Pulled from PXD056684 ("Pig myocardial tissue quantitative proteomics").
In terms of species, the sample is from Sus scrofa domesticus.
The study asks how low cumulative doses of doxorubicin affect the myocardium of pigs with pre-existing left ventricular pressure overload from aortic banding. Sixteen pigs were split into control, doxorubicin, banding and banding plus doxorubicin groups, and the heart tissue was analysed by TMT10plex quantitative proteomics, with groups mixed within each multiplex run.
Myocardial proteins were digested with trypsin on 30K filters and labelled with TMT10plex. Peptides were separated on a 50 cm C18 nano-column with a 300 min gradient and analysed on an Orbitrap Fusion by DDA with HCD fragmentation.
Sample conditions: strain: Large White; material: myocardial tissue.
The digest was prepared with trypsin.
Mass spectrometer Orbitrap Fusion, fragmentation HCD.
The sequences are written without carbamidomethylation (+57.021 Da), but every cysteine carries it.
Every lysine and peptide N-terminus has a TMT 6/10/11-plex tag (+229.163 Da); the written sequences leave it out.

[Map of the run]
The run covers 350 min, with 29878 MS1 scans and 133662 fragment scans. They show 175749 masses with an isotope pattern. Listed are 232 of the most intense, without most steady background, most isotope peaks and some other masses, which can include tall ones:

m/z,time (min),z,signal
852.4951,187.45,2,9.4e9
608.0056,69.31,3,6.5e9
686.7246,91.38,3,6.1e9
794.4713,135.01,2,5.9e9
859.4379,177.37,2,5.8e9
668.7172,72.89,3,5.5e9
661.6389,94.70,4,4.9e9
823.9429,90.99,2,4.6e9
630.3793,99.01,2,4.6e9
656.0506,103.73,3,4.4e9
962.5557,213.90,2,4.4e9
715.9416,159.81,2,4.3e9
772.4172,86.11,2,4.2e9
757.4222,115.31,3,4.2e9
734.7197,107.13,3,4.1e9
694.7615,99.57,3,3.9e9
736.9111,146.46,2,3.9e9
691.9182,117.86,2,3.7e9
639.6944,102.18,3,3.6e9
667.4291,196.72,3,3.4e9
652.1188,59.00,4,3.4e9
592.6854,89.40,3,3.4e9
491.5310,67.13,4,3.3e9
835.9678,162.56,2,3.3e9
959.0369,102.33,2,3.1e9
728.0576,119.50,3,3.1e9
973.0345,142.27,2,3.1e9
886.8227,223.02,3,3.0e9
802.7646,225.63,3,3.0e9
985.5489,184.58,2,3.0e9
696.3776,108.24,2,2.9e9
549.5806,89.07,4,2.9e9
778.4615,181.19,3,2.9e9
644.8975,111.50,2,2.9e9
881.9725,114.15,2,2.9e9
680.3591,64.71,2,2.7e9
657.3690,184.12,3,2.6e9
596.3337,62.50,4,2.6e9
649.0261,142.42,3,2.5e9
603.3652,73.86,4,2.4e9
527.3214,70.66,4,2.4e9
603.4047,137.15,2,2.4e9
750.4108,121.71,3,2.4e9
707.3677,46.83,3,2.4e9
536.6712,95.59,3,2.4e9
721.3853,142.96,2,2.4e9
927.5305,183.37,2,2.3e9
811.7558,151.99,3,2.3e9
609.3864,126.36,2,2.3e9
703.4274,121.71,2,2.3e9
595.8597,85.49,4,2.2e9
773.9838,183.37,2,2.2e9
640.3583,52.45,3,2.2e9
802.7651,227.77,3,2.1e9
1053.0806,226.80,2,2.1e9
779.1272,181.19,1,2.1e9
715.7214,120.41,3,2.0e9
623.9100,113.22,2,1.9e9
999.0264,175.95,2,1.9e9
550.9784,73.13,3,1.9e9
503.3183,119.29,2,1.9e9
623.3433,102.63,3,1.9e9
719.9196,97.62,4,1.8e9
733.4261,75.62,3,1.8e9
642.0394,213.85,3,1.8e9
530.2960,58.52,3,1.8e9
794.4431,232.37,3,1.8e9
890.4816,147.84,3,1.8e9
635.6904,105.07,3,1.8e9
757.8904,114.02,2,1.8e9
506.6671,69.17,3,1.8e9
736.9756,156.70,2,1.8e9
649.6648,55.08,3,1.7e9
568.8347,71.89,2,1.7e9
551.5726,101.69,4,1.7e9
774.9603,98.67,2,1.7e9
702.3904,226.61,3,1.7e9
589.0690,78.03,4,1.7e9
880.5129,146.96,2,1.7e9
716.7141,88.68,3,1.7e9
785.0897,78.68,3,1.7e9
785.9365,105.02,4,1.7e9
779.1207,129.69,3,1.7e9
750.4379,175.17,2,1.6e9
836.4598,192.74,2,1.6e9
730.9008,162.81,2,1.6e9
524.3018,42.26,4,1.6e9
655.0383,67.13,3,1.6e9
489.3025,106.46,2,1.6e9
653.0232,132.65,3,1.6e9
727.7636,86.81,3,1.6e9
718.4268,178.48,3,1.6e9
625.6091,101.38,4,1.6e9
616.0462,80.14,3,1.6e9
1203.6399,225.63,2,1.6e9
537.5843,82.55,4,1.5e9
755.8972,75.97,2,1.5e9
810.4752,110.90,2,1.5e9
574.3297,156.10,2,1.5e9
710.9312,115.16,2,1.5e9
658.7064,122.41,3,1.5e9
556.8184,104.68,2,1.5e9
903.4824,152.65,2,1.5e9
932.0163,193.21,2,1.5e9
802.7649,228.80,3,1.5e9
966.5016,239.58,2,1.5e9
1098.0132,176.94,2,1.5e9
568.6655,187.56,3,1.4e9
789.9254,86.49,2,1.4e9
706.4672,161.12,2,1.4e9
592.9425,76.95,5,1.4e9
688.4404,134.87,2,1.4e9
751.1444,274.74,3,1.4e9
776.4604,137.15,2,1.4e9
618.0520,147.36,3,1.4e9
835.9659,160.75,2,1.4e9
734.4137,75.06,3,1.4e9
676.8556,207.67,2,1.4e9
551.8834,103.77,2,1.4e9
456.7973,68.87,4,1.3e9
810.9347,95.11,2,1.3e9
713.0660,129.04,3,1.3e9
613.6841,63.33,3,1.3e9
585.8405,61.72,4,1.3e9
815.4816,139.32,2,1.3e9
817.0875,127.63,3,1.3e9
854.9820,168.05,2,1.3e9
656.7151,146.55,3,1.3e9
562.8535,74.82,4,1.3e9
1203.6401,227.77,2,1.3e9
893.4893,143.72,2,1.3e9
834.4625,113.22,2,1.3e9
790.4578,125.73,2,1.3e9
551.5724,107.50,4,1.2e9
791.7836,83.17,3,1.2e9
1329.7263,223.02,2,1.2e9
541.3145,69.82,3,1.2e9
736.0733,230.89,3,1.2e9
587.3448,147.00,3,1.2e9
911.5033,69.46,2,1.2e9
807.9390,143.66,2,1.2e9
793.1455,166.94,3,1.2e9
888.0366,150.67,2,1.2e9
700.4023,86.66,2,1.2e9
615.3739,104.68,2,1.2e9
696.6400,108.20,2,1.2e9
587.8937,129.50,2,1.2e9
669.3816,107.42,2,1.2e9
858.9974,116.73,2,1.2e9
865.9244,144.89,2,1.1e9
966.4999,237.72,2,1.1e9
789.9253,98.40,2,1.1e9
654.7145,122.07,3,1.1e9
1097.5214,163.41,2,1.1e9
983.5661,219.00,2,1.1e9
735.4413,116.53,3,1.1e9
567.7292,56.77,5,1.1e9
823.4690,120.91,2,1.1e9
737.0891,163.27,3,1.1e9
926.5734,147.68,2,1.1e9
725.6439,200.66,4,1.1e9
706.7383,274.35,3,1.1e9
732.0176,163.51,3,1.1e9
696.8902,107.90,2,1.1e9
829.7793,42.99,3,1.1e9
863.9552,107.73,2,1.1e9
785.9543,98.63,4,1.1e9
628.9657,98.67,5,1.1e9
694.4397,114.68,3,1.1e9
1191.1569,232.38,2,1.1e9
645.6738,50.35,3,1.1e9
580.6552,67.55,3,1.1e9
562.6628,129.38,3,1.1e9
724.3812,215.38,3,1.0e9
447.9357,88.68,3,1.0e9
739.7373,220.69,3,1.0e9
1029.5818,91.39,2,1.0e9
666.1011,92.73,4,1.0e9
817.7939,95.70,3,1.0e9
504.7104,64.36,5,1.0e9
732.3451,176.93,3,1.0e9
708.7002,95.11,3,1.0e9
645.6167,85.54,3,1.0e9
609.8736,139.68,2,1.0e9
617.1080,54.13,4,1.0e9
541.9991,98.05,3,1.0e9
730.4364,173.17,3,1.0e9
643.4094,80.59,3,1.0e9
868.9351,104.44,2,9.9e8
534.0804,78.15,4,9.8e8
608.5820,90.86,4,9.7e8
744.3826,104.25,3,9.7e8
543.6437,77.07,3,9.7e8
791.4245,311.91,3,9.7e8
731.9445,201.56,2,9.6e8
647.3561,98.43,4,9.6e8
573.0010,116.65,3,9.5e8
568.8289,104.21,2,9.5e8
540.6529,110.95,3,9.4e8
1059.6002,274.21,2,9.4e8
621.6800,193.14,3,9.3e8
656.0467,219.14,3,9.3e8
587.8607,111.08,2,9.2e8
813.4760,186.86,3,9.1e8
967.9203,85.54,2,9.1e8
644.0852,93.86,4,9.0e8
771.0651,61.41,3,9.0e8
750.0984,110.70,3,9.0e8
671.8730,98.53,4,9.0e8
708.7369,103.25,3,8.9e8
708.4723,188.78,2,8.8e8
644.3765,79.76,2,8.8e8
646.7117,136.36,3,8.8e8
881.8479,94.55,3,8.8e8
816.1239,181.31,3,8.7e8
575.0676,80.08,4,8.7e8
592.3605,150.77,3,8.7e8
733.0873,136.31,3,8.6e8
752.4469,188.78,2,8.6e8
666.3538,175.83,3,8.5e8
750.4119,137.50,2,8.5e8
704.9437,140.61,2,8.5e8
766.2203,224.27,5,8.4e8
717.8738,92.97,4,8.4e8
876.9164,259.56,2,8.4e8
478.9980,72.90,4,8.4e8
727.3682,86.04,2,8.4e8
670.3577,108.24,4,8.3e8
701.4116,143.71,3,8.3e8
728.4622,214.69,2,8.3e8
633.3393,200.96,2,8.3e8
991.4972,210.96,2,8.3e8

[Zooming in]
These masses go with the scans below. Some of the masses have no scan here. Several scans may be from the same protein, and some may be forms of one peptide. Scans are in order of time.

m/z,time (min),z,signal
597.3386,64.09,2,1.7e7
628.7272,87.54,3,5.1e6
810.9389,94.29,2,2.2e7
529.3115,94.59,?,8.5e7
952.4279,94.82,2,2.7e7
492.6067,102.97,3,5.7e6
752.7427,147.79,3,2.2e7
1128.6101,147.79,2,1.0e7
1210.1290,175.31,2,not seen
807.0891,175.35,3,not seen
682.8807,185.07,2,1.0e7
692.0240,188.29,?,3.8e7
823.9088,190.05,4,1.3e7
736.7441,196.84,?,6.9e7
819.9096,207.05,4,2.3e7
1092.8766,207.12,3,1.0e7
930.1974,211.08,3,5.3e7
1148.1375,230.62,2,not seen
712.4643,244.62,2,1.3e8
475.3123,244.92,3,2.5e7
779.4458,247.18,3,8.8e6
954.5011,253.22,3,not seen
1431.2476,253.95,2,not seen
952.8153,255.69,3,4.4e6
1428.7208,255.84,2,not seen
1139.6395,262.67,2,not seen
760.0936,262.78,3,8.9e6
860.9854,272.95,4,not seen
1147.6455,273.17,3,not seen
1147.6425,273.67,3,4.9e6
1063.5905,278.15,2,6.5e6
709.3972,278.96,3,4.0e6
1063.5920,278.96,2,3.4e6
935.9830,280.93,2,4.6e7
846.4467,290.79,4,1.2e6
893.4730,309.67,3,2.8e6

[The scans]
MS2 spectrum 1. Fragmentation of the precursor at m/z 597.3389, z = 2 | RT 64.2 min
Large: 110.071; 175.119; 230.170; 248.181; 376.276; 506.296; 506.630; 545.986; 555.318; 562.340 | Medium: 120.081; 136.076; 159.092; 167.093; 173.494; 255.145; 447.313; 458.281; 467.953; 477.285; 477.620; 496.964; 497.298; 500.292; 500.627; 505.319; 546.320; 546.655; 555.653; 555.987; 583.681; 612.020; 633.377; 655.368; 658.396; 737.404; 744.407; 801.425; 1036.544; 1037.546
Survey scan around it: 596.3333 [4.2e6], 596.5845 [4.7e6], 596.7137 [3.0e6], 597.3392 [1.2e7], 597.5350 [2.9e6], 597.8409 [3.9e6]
Rank 1: VEISYTPR
Reliability: 0.90
From: Isocitrate dehydrogenase [NADP] (IDH1, A0A8D1EGL4)
Peak assignments:
230.170	intact tag
175.119	y1
255.145	y2-NH3
658.396	b4
458.281	b2
136.076	Y immonium

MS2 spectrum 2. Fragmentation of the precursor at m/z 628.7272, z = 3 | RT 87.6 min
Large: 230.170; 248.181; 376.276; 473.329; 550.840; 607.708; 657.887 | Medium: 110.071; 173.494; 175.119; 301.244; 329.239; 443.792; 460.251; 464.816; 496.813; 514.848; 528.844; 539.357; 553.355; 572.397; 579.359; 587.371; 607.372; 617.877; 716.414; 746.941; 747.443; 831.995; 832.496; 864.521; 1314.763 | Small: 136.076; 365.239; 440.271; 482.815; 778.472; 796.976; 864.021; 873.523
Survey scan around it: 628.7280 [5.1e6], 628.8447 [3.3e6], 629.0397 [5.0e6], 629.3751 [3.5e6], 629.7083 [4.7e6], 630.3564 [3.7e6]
Rank 1: VLVTVGGRPGLTEK
Reliability: 0.60
From: Kelch-like protein 31 (KLHL31, A0A8D1QUD8), if the peptide is right
Peak assignments:
230.170	intact tag
376.276	y1
301.244	a1
329.239	b1
873.523	y6
778.472	y13²⁺

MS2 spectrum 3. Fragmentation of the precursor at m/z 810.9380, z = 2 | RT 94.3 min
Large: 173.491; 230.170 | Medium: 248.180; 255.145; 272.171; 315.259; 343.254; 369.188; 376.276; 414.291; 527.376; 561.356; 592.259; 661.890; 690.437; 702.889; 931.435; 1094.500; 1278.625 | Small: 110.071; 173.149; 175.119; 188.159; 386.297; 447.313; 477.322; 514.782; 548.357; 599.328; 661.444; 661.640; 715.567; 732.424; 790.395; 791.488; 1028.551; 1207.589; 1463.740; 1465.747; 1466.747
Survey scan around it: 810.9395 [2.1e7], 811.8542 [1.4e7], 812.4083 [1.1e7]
Rank 1: LALYTACGGVNPR
Reliability: 0.99
From: Malic enzyme (A0A8D0P6J2)
Peak assignments:
230.170	intact tag
414.291	b2
343.254	b1
315.259	a1
255.145	y2-NH3
527.376	b3
1094.500	y10
272.171	y2
1278.625	y12
690.437	b4
931.435	y9
369.188	y3-NH3
175.119	y1
791.488	b5
1207.589	y11
599.328	y6
386.297	a2

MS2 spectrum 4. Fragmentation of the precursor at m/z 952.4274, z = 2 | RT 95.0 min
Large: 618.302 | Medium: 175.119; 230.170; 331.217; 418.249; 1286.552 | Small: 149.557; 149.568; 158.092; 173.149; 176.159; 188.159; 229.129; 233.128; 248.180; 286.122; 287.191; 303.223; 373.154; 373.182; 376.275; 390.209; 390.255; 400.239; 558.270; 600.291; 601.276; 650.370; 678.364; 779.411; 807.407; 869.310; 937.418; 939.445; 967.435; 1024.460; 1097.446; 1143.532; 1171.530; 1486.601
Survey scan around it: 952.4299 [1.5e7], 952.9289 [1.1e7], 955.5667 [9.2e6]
Rank 1: TSPYECGFDPMGSAR
Reliability: 0.99
From: NADH-ubiquinone oxidoreductase chain 3 (MT-ND3, O79880)
Peak assignments:
618.302	y6
230.170	intact tag
1286.552	b9
418.249	b2
331.217	b1
175.119	y1
807.407	b5
601.276	y6-NH3
390.255	a2
303.223	a1
600.291	y6-H2O
678.364	b4
1097.446	y10
937.418	y9
650.370	a4
400.239	b2-H2O
779.411	a5
373.154	int. PMGS
1024.460	b7
373.182	y4-NH3
286.122	int. PMG
1486.601	y13
1143.532	a8
390.209	y4
229.129	y2-NH3
967.435	b6
158.092	y1-NH3
1171.530	b8
939.445	a6

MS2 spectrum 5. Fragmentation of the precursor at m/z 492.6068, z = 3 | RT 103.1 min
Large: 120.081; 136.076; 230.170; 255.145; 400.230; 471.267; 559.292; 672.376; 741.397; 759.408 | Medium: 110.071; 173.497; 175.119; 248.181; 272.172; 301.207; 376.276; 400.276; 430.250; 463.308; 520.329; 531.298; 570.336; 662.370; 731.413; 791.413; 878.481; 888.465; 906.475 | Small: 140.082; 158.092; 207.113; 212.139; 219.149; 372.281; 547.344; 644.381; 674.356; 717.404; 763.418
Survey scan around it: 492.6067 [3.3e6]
Rank 1: AEELSFVAGAPR
Reliability: 0.99
From: Integrin alpha-7 (A0A480F2Z2)
Peak assignments:
120.081	F immonium
471.267	y5
559.292	b3
741.397	b5-H2O
255.145	y2-NH3
759.408	b5
400.230	y4
230.170	intact tag
672.376	b4
570.336	y6
430.250	b2
175.119	y1
531.298	a3
906.475	b6
878.481	a6
272.172	y2
888.465	b6-H2O
301.207	b1
731.413	a5
158.092	y1-NH3
644.381	a4
717.404	y7

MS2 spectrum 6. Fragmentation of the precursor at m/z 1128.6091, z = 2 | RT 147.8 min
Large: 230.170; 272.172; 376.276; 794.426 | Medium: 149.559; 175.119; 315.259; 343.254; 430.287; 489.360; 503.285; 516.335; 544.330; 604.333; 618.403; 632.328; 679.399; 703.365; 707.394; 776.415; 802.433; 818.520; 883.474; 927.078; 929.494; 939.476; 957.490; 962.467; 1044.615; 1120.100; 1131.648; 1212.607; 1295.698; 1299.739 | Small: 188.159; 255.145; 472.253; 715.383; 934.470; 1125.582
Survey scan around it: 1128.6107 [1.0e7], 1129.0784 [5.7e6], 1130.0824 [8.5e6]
Rank 1: ISNYSYPASPESIELK
Reliability: 0.99
From: ATP synthase F(0) complex subunit 8 (MT-ATP8, Q35914)
Peak assignments:
230.170	intact tag
794.426	b5
376.276	y1
343.254	b1
315.259	a1
957.490	b6
544.330	b3
1044.615	y7
1299.739	y10
489.360	y2
707.394	b4
618.403	y3
929.494	a6
679.399	a4
1120.100	precursor-NH3²⁺
818.520	y5
430.287	b2
776.415	b5-H2O
1131.648	y8
1212.607	b9
939.476	b6-H2O
516.335	a3
1125.582	b8

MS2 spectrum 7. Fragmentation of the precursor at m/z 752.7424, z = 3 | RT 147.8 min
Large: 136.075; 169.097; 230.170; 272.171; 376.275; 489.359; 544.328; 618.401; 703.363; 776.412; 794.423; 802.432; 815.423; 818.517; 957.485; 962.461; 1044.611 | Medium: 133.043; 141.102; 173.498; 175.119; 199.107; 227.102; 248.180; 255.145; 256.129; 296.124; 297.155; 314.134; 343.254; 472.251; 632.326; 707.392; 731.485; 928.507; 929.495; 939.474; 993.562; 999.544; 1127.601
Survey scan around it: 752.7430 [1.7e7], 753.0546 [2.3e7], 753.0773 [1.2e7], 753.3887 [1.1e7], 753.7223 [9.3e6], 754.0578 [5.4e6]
Same neutral mass as scan 6, at another charge and at about the same time. Shared peaks include scan 6's b4, b5, b6, y1, y2, y3, y5 and y7.
Rank 1: ISNYSYPASPESIELK
Reliability: 0.99
From: ATP synthase F(0) complex subunit 8 (MT-ATP8, Q35914)
Peak assignments:
376.275	y1
230.170	intact tag
794.423	b5
618.401	y3
957.485	b6
489.359	y2
136.075	Y immonium
776.412	b5-H2O
818.517	y5
544.328	b3
1044.611	y7
169.097	int. PA
929.495	a6
707.392	b4
296.124	int. SPE-H2O
343.254	b1
227.102	int. PE
314.134	int. SPE
256.129	int. PAS
141.102	int. PA-CO
939.474	b6-H2O
731.485	y4
199.107	int. PE-CO

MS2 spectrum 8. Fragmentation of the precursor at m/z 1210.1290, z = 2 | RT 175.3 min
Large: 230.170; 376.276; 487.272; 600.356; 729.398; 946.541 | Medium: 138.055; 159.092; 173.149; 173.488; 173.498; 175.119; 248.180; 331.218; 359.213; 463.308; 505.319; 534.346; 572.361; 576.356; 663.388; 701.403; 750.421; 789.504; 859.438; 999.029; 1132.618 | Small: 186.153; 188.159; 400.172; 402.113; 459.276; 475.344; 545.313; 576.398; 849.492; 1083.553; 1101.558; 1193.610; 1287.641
Rank 1: EQLEPSTSWWPVSSAEK
Reliability: 0.99
From: Integrin alpha-7 (A0A480F2Z2)
Peak assignments:
230.170	intact tag
729.398	b4
946.541	y7
376.276	y1
487.272	b2
600.356	b3
359.213	b1
750.421	y5
701.403	a4
572.361	a3
505.319	y2
1132.618	y8
663.388	y4
331.218	a1
576.356	y3
159.092	W immonium
1101.558	b8
459.276	a2
1083.553	b8-H2O
1287.641	b9
849.492	y6

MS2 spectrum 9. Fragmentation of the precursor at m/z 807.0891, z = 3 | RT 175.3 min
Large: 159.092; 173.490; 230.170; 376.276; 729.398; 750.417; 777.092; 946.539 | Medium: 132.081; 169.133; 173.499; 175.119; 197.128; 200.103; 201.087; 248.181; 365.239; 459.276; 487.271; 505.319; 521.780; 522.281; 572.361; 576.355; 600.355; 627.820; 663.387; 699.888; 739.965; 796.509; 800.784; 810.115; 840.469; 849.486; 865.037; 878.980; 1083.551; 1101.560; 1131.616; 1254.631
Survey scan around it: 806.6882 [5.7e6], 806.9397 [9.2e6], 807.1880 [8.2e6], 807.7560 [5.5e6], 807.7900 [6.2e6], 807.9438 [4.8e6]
Same neutral mass as scan 8, in a different charge state and at about the same time. Shared peaks include that scan's b8, y1, y2, y3, y4, y5, y6 and y7.
Rank 1: EQLEPSTSWWPVSSAEK
Reliability: 0.99
From: Integrin alpha-7 (A0A480F2Z2)
Peak assignments:
159.092	W immonium
729.398	b4
230.170	intact tag
946.539	y7
750.417	y5
376.276	y1
169.133	int. PV-CO
1083.551	b8-H2O
663.387	y4
600.355	b3
459.276	a2
505.319	y2
1101.560	b8
197.128	int. PV
576.355	y3
572.361	a3
487.271	b2
849.486	y6
201.087	int. AE

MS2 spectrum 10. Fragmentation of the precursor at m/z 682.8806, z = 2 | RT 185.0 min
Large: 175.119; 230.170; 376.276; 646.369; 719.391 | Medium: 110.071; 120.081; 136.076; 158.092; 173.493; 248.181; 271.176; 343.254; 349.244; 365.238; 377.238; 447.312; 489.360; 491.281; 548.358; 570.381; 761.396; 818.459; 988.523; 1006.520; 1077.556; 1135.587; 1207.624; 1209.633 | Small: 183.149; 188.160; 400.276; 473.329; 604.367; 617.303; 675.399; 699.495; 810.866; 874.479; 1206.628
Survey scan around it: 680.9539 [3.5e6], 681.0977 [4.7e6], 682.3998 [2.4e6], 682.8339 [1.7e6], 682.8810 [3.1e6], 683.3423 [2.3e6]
Rank 1: FNLDVMGALR
Reliability: 0.99
From: Integrin alpha-7 (A0A480F2Z2)
Peak assignments:
230.170	intact tag
719.391	b4
646.369	y6
175.119	y1
818.459	b5
120.081	F immonium
1006.520	b7
988.523	y9
377.238	b1
158.092	y1-NH3
491.281	b2
271.176	y2-NH3
349.244	a1
1077.556	b8
761.396	y7
604.367	b3
874.479	y8

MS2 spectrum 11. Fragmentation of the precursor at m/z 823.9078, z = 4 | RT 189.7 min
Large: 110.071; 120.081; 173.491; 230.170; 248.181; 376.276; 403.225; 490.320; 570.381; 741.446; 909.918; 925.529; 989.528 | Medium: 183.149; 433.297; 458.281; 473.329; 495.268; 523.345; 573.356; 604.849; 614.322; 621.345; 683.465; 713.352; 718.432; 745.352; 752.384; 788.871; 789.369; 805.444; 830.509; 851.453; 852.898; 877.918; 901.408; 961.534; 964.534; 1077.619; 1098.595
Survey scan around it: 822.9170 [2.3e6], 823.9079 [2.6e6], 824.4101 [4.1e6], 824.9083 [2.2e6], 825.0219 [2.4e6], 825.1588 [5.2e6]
Rank 1: FIIDGWHEM[+15.9949]DSQNPLFQPSPAM[+15.9949]NK
Reliability: 0.99
From: Hydroxyacyl-coenzyme A dehydrogenase, mitochondrial (HADH, P00348)
Peak assignments:
230.170	intact tag
376.276	y1
120.081	F immonium
909.918	b13²⁺
925.529	y7-CH4SO
989.528	y7
403.225	y5²⁺
110.071	H immonium
490.320	b2
741.446	y5-CH4SO
745.352	b10²⁺
718.432	b4
789.369	b11²⁺ M+1
805.444	y5
961.534	b6
788.871	b11²⁺
573.356	y3-CH4SO
1098.595	b7
852.898	b12²⁺
495.268	y7²⁺
614.322	b8²⁺
901.408	b13-NH3²⁺

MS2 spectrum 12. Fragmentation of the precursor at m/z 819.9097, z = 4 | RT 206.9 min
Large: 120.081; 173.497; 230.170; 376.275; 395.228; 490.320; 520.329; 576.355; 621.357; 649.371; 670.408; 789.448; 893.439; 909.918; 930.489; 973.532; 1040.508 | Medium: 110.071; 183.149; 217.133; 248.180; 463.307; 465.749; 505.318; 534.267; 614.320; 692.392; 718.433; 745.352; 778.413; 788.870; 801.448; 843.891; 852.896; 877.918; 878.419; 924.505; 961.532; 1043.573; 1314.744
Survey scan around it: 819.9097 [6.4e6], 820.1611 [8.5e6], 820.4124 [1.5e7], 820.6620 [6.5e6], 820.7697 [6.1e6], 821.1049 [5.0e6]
Relative to scan 11, the neutral mass is about 15.99 Da lighter. The peaks in common include scan 11's b4, b6, b8²⁺, b10²⁺, b11²⁺, b12²⁺, b13²⁺ and y1. Moved by the same mass, divided by the ion's charge: scan 11's y5 to 789.448, y5²⁺ to 395.228, y7 to 973.532.
Rank 1: FIIDGWHEM[+15.9949]DSQNPLFQPSPAMNK
Reliability: 0.99
From: Hydroxyacyl-coenzyme A dehydrogenase, mitochondrial (HADH, P00348)
Peak assignments:
909.918	b13²⁺
376.275	y1
973.532	y7
789.448	y5
230.170	intact tag
490.320	b2
120.081	F immonium
395.228	y5²⁺
621.357	y3
718.433	b4
745.352	b10²⁺
778.413	y12-NH3²⁺
692.392	y4
614.320	b8²⁺
788.870	b11²⁺
961.532	b6
110.071	H immonium
843.891	b12-H2O²⁺
852.896	b12²⁺

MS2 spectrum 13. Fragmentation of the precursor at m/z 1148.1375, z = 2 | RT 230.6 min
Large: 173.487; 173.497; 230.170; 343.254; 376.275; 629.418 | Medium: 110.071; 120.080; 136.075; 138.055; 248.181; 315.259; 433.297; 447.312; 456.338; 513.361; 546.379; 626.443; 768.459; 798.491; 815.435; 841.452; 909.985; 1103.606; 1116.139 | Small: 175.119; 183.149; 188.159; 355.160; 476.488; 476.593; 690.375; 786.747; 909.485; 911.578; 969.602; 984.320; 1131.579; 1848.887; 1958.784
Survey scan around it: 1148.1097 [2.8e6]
Rank 1: ILGLGDLGCYGM[+15.9949]GIPVGK with an M+1 precursor
Reliability: 0.99
From: Malic enzyme (A0A8D0P6J2)
Peak assignments:
230.170	intact tag
629.418	y4
376.275	y1
343.254	b1
798.491	b6
433.297	y2
315.259	a1
456.338	b2
513.361	b3
136.075	Y immonium
626.443	b4
911.578	b7

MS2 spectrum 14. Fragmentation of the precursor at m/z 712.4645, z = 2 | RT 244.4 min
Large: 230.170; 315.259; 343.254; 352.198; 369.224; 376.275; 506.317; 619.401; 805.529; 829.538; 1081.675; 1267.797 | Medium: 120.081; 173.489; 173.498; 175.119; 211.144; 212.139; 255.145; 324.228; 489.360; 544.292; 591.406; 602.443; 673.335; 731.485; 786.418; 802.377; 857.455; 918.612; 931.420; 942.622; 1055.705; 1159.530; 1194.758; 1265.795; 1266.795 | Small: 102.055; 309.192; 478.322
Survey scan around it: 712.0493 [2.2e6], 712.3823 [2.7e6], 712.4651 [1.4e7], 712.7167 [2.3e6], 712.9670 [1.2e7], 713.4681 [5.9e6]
Rank 1: IYLPLLLPPR
Reliability: 0.99
From: ATP synthase F(0) complex subunit 8 (MT-ATP8, Q35914)
Peak assignments:
230.170	intact tag
619.401	b3
352.198	y3-NH3
506.317	b2
343.254	b1
1081.675	y9
805.529	y7
829.538	b5
369.224	y3
315.259	a1
942.622	b6
255.145	y2-NH3
175.119	y1
918.612	y8
1055.705	b7
324.228	int. LPL
211.144	int. LP
591.406	a3
478.322	a2
Another precursor seems to contribute: GAGEEEEIDIMELLK (3+), giving y1 376.275, y2 489.360, b4 544.292, y3 602.443, b5 673.335, y4 731.485, b6 802.377, b7 931.420, b9 1159.530

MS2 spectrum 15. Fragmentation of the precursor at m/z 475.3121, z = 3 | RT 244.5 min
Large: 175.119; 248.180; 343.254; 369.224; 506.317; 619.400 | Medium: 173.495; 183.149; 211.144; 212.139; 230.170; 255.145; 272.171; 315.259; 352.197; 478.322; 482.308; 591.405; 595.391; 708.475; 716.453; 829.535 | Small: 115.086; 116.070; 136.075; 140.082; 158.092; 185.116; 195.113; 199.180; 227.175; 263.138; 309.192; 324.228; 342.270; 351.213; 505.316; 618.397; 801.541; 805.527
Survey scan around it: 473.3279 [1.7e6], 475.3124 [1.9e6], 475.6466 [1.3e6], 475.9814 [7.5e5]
Same neutral mass as scan 14, in a different charge state and at about the same time. The peaks in common include that scan's b1, b2, b3, b5, y1, y3 and y7.
Rank 1: IYLPLLLPPR
Reliability: 0.99
From: ATP synthase F(0) complex subunit 8 (MT-ATP8, Q35914)
Peak assignments:
619.400	b3
506.317	b2
369.224	y3
343.254	b1
175.119	y1
595.391	y5
482.308	y4
352.197	y3-NH3
829.535	b5
230.170	intact tag
315.259	a1
272.171	y2
183.149	int. LP-CO
255.145	y2-NH3
591.405	a3
211.144	int. LP
478.322	a2
716.453	b4
708.475	y6
351.213	y3-H2O
801.541	a5
185.116	y3²⁺
199.180	int. LL-CO
805.527	y7
136.075	Y immonium
227.175	int. LL
158.092	y1-NH3
324.228	int. LPL
195.113	int. PP

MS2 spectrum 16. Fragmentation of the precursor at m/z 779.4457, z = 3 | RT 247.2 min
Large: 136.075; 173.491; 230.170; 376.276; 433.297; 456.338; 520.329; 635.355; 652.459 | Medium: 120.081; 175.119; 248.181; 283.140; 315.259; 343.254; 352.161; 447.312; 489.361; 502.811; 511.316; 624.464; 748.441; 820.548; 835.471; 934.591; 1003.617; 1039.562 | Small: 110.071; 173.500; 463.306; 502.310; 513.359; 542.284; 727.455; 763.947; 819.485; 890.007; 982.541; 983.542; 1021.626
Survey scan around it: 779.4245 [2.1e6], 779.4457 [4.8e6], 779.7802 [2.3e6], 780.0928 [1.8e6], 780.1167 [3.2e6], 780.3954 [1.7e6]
Rank 1: LIPVPANSYLGFSIDSGK
Reliability: 0.99
From: Integrin alpha-7 (A0A480F2Z2)
Peak assignments:
652.459	b4
230.170	intact tag
456.338	b2
376.276	y1
136.075	Y immonium
635.355	y4
433.297	y2
520.329	y3
120.081	F immonium
835.471	y6
343.254	b1
748.441	y5
283.140	int. PAN
1039.562	y8
624.464	a4
820.548	b6
1003.617	b8-H2O
315.259	a1
934.591	b7
983.542	y7 M+1
1021.626	b8
982.541	y7

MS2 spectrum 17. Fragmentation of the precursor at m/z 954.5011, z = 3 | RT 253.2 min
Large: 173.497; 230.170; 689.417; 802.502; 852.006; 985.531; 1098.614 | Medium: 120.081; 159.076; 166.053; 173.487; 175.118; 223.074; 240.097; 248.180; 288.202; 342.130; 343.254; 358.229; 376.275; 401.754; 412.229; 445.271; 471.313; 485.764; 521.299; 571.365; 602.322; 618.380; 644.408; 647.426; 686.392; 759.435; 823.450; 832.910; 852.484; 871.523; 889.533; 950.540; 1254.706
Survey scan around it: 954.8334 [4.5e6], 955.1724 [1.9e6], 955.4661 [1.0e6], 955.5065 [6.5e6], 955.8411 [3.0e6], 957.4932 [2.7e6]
Rank 1: QLFALSCTAEEQGVLPEDLSGVIR
Reliability: 0.99
From: Guanine nucleotide-binding protein G(i) subunit alpha-2 (GNAI2, Q06AS6)
Peak assignments:
985.531	y9
230.170	intact tag
689.417	b4
802.502	b5
1098.614	y10
644.408	y6
618.380	b3
889.533	b6
1254.706	y12
175.118	y1
471.313	b2
358.229	b1
120.081	F immonium
342.130	int. PED
759.435	y7
288.202	y2
871.523	b6-H2O

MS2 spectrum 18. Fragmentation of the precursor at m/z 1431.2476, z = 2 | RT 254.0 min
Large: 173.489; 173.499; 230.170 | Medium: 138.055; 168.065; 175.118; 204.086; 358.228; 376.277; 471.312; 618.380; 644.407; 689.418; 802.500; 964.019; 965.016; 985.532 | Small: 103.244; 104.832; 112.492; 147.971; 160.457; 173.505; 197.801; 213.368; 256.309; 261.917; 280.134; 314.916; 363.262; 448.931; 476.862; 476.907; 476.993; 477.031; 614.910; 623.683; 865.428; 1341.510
The same neutral mass as scan 17, in a different charge state. Recurring here: that scan's b1, b2, b3, b4, b5, y1, y6 and y9.
Rank 1: QLFALSCTAEEQGVLPEDLSGVIR
Reliability: 0.90
From: Guanine nucleotide-binding protein G(i) subunit alpha-2 (GNAI2, Q06AS6)
Peak assignments:
230.170	intact tag
689.418	b4
644.407	y6
618.380	b3
358.228	b1
471.312	b2
175.118	y1
985.532	y9
802.500	b5

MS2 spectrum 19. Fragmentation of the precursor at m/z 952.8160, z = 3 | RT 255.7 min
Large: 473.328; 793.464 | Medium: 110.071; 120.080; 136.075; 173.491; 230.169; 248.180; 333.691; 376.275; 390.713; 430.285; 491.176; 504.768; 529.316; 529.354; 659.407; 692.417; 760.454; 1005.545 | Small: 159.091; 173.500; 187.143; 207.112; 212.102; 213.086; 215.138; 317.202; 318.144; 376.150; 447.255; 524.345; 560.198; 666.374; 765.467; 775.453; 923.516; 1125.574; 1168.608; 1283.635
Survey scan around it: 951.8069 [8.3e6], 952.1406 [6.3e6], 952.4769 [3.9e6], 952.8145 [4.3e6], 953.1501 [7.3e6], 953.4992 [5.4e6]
Rank 1: SLVYTPDYDSFTLDSYTWPK
Reliability: 0.99
From: Malic enzyme (A0A8D0P6J2)
Peak assignments:
473.328	y2
793.464	b5
230.169	intact tag
376.275	y1
692.417	b4
529.354	b3
120.080	F immonium
659.407	y3
491.176	int. PDYD
1005.545	b7
136.075	Y immonium
760.454	y4
430.285	b2
213.086	int. PD
159.091	W immonium
317.202	b1
215.138	int. TL
187.143	int. TL-CO
775.453	b5-H2O
1283.635	b9
923.516	y5
1168.608	b8
1125.574	y7
376.150	int. PDY
765.467	a5

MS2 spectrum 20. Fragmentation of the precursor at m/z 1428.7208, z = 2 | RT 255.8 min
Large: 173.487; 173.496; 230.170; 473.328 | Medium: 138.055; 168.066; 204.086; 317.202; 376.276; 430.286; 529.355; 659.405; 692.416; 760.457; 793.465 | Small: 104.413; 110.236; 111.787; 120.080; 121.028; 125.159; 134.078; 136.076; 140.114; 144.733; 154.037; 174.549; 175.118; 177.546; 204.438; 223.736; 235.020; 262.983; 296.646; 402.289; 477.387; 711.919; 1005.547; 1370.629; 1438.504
The same neutral mass as scan 19, in a different charge state and at about the same time. Recurring here: scan 19's b3, b4, b5, b7, y1, y2, y3 and y4.
Rank 1: SLVYTPDYDSFTLDSYTWPK
Reliability: 0.99
From: Malic enzyme (A0A8D0P6J2)
Peak assignments:
473.328	y2
230.170	intact tag
529.355	b3
430.286	b2
793.465	b5
692.416	b4
376.276	y1
317.202	b1
760.457	y4
659.405	y3
1005.547	b7
402.289	a2
136.076	Y immonium
120.080	F immonium

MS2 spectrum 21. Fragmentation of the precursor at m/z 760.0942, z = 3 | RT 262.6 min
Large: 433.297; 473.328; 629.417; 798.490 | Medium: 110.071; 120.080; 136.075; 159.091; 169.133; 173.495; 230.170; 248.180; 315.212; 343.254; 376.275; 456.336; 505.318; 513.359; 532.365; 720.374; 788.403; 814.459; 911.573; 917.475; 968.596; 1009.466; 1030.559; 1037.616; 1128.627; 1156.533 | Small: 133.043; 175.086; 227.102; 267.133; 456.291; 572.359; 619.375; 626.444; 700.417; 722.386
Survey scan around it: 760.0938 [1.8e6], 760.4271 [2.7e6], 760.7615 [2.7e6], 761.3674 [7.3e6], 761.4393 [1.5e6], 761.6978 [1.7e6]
Rank 1: ILGLGDLGCYGMGIPVGK
Reliability: 0.99
From: Malic enzyme (A0A8D0P6J2)
Peak assignments:
629.417	y4
433.297	y2
798.490	b6
136.075	Y immonium
230.170	intact tag
376.275	y1
968.596	b8
532.365	y3
1128.627	b9
911.573	b7
315.212	y4²⁺
343.254	b1
513.359	b3
456.336	b2
626.444	b4
133.043	C(cam) immonium

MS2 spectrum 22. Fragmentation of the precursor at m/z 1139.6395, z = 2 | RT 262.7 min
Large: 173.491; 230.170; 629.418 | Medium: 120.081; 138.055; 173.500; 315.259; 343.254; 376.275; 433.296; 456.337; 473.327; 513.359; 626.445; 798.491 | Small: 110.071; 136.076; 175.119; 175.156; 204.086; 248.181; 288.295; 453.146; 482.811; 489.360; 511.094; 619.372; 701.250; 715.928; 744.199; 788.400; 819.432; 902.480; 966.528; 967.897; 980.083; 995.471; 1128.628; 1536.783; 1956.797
Same neutral mass as scan 21, at another charge and at about the same time. Shared peaks include scan 21's b2, b3, b4, b6, b9, y1, y2 and y4.
Rank 1: ILGLGDLGCYGMGIPVGK
Reliability: 0.99
From: Malic enzyme (A0A8D0P6J2)
Peak assignments:
230.170	intact tag
629.418	y4
798.491	b6
433.296	y2
376.275	y1
343.254	b1
315.259	a1
513.359	b3
456.337	b2
626.445	b4
136.076	Y immonium
1128.628	b9
1536.783	b13

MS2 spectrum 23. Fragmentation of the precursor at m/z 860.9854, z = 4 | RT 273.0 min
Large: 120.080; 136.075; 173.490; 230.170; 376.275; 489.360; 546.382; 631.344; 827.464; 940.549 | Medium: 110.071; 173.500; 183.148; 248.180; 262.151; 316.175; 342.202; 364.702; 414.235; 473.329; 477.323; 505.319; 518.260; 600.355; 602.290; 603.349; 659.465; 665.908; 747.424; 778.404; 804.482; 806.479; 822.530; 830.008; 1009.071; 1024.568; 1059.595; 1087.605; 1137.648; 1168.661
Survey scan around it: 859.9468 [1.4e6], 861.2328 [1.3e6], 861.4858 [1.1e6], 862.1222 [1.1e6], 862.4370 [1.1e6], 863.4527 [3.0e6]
Rank 1: QCLPVLLDVGTNNEELLRDPLYIGLK
Reliability: 0.90
From: Malic enzyme (A0A8D0P6J2)
Peak assignments:
376.275	y1
827.464	b5
546.382	y3
631.344	b3
230.170	intact tag
940.549	b6
489.360	y2
136.075	Y immonium
518.260	b2
659.465	y4
1087.605	y17²⁺
1168.661	b8
822.530	y5
830.008	y12²⁺
342.202	int. LLD
603.349	a3

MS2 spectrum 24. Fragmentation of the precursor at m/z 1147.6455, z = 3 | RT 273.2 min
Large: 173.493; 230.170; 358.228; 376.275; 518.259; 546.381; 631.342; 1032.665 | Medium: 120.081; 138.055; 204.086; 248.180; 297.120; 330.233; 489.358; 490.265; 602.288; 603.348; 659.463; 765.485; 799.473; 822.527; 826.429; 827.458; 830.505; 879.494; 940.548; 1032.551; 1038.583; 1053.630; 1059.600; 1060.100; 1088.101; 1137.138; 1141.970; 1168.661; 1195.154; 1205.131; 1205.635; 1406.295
The same neutral mass as scan 23, at another charge and at about the same time. The peaks in common include scan 23's b5, b6, b8, y1, y2, y3, y4 and y5.
Rank 1: QCLPVLLDVGTNNEELLRDPLYIGLK
Reliability: 0.99
From: Malic enzyme (A0A8D0P6J2)
Peak assignments:
230.170	intact tag
631.342	b3
518.259	b2
376.275	y1
546.381	y3
1032.665	y7
358.228	b1
603.348	a3
1137.138	y18²⁺
1205.635	b19²⁺ M+1
827.458	b5
490.265	a2
330.233	y4²⁺
940.548	b6
489.358	y2
1205.131	b19²⁺
1141.970	precursor-NH3³⁺
822.527	y5
1168.661	b8
659.463	y4
765.485	y11²⁺
799.473	a5
1053.630	b7

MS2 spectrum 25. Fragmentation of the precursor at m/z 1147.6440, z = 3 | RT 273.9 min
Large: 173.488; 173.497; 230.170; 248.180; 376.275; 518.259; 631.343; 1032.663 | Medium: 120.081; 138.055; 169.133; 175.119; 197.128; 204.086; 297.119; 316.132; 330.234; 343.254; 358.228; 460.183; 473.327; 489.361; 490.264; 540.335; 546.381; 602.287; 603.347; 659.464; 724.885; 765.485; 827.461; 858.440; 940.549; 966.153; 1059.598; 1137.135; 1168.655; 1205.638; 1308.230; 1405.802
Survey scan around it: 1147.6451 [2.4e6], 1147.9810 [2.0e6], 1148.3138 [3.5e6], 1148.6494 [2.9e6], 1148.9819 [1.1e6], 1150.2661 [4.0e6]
Same neutral mass as scan 23, in a different charge state. Shared peaks include that scan's b3, b5, b6, b8, y1, y2, y3 and y4.
Rank 1: QCLPVLLDVGTNNEELLRDPLYIGLK
Reliability: 0.90
From: Malic enzyme (A0A8D0P6J2)
Peak assignments:
230.170	intact tag
518.259	b2
376.275	y1
631.343	b3
1032.663	y7
603.347	a3
358.228	b1
1137.135	y18²⁺
546.381	y3
1168.655	b8
827.461	b5
330.234	y4²⁺
490.264	a2
659.464	y4
1405.802	y23²⁺
169.133	int. PV-CO
489.361	y2
197.128	int. PV
765.485	y11²⁺
940.549	b6

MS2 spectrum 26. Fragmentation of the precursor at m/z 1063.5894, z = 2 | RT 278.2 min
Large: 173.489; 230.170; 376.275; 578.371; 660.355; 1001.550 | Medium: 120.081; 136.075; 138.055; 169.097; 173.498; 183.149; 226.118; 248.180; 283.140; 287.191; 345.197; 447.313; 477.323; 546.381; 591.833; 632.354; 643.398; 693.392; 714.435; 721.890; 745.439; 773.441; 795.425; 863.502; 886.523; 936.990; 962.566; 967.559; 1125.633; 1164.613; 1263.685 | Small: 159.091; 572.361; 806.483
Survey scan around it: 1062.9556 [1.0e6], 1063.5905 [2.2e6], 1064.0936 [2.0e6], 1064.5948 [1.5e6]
Rank 1: GPFELLDYVGLDTTK
Reliability: 0.99
From: Hydroxyacyl-coenzyme A dehydrogenase, mitochondrial (HADH, P00348)
Peak assignments:
230.170	intact tag
376.275	y1
660.355	b4
578.371	y3
1001.550	b7
863.502	y6
773.441	b5
120.081	F immonium
136.075	Y immonium
287.191	b1
886.523	b6
1125.633	y8
745.439	a5
962.566	y7
1164.613	b8
693.392	y4
477.323	y2
1263.685	b9
806.483	y5

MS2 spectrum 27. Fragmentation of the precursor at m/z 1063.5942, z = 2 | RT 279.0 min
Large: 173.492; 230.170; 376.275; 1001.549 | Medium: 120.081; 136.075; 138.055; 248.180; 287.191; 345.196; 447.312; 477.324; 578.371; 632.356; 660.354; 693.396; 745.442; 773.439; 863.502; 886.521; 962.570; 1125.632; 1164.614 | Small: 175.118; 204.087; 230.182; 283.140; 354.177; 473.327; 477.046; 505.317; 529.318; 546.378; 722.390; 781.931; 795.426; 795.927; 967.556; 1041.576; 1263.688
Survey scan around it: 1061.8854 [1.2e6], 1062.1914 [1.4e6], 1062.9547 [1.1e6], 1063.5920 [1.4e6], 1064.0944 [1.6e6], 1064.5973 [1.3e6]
Same precursor as scan 26. Shared peaks include scan 26's b9, y1, y2, y3, y4, y6, y7 and y8.
Rank 1: GPFELLDYVGLDTTK
Reliability: 0.99
From: Hydroxyacyl-coenzyme A dehydrogenase, mitochondrial (HADH, P00348)
Peak assignments:
230.170	intact tag
376.275	y1
1001.549	b7
578.371	y3
660.354	b4
863.502	y6
773.439	b5
120.081	F immonium
136.075	Y immonium
962.570	y7
886.521	b6
287.191	b1
1164.614	b8
1125.632	y8
693.396	y4
477.324	y2
745.442	a5
632.356	a4
1263.688	b9

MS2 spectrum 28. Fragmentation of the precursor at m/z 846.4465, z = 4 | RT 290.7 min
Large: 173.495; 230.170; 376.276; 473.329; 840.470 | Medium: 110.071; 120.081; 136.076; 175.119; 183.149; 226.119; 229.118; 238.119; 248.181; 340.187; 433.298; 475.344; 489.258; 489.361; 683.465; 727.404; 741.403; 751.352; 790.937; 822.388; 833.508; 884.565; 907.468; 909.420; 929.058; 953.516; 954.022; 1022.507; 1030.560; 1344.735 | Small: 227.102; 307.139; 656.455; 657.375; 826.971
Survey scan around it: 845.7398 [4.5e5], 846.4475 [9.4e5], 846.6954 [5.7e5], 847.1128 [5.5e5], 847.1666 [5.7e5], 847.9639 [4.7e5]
Rank 1: AALAGGTTMIIDHVVPEPGTSLLSAFDQWR
Reliability: 0.90
From: Dihydropyrimidinase-related protein 2 (DPYSL2, F1RJT3)
Peak assignments:
230.170	intact tag
840.470	b15²⁺
909.420	y7
120.081	F immonium
741.403	b13²⁺
790.937	b14²⁺
954.022	b17²⁺ M+1
751.352	y5
110.071	H immonium
1022.507	y8
175.119	y1
1344.735	b12
953.516	b17²⁺
489.258	y3
822.388	y6
1030.560	b19²⁺

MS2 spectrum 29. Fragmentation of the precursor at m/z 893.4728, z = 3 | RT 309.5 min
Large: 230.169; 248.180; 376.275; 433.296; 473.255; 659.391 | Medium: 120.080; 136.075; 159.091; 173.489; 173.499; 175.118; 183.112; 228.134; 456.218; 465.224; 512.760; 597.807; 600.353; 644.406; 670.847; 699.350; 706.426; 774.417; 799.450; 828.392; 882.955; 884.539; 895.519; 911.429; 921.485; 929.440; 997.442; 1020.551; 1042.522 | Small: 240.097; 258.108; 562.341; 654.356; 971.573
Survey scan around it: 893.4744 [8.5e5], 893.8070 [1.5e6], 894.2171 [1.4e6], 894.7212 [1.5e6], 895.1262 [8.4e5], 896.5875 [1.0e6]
Rank 1: no reliable match

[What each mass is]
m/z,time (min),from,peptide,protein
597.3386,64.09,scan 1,VEISYTPR,IDH1
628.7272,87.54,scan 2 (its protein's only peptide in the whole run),VLVTVGGRPGLTEK (uncertain),"KLHL31, if the peptide is right (rests on one peptide)"
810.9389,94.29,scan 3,LALYTACGGVNPR,Malic enzyme (A0A8D0P6J2)
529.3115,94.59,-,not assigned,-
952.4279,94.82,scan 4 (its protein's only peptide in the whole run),TSPYECGFDPMGSAR,MT-ND3 (rests on one peptide)
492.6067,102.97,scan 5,AEELSFVAGAPR,Integrin alpha-7 (A0A480F2Z2)
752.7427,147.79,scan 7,ISNYSYPASPESIELK,MT-ATP8
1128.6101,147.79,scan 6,ISNYSYPASPESIELK,MT-ATP8
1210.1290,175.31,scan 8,EQLEPSTSWWPVSSAEK,Integrin alpha-7 (A0A480F2Z2)
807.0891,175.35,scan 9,EQLEPSTSWWPVSSAEK,Integrin alpha-7 (A0A480F2Z2)
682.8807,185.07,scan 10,FNLDVMGALR,Integrin alpha-7 (A0A480F2Z2)
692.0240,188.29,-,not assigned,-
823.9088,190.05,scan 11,FIIDGWHEM[+15.9949]DSQNPLFQPSPAM[+15.9949]NK,HADH
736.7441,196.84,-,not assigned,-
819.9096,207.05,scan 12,FIIDGWHEM[+15.9949]DSQNPLFQPSPAMNK,HADH
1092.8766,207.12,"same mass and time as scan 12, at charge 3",FIIDGWHEM[+15.9949]DSQNPLFQPSPAMNK,HADH
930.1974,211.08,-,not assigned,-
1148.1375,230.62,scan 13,ILGLGDLGCYGM[+15.9949]GIPVGK with an M+1 precursor,Malic enzyme (A0A8D0P6J2)
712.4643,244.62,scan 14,IYLPLLLPPR,MT-ATP8
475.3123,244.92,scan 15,IYLPLLLPPR,MT-ATP8
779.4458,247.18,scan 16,LIPVPANSYLGFSIDSGK,Integrin alpha-7 (A0A480F2Z2)
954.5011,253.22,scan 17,QLFALSCTAEEQGVLPEDLSGVIR,GNAI2
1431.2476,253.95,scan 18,QLFALSCTAEEQGVLPEDLSGVIR,GNAI2
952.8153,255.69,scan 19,SLVYTPDYDSFTLDSYTWPK,Malic enzyme (A0A8D0P6J2)
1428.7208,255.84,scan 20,SLVYTPDYDSFTLDSYTWPK,Malic enzyme (A0A8D0P6J2)
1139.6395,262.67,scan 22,ILGLGDLGCYGMGIPVGK,Malic enzyme (A0A8D0P6J2)
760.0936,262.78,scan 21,ILGLGDLGCYGMGIPVGK,Malic enzyme (A0A8D0P6J2)
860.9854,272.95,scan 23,QCLPVLLDVGTNNEELLRDPLYIGLK,Malic enzyme (A0A8D0P6J2)
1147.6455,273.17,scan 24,QCLPVLLDVGTNNEELLRDPLYIGLK,Malic enzyme (A0A8D0P6J2)
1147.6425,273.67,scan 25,QCLPVLLDVGTNNEELLRDPLYIGLK,Malic enzyme (A0A8D0P6J2)
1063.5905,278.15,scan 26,GPFELLDYVGLDTTK,HADH
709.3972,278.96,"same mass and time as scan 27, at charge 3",GPFELLDYVGLDTTK,HADH
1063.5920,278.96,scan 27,GPFELLDYVGLDTTK,HADH
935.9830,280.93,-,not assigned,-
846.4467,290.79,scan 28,AALAGGTTMIIDHVVPEPGTSLLSAFDQWR,DPYSL2
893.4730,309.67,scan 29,not assigned,-

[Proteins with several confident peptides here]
- Scans 3, 13, 19, 20, 21, 22, 23, 24 and 25: 4 peptides of Malic enzyme (A0A8D0P6J2). These scans cover residues 220-276 and 606-625 of its 633 residues.
- Scans 5, 8, 9, 10 and 16: 4 peptides of Integrin alpha-7 (A0A480F2Z2). These scans cover residues 34-43, 258-275, 280-291 and 930-946 of its 1143 residues.
- Scans 6, 7, 14 and 15: 2 peptides of ATP synthase F(0) complex subunit 8 (MT-ATP8, Q35914). These scans cover residues 28-43 and 58-67 of its 67 residues.
- Scans 11, 12, 26 and 27: 2 peptides of Hydroxyacyl-coenzyme A dehydrogenase, mitochondrial (HADH, P00348). These scans cover residues 257-295 of its 314 residues.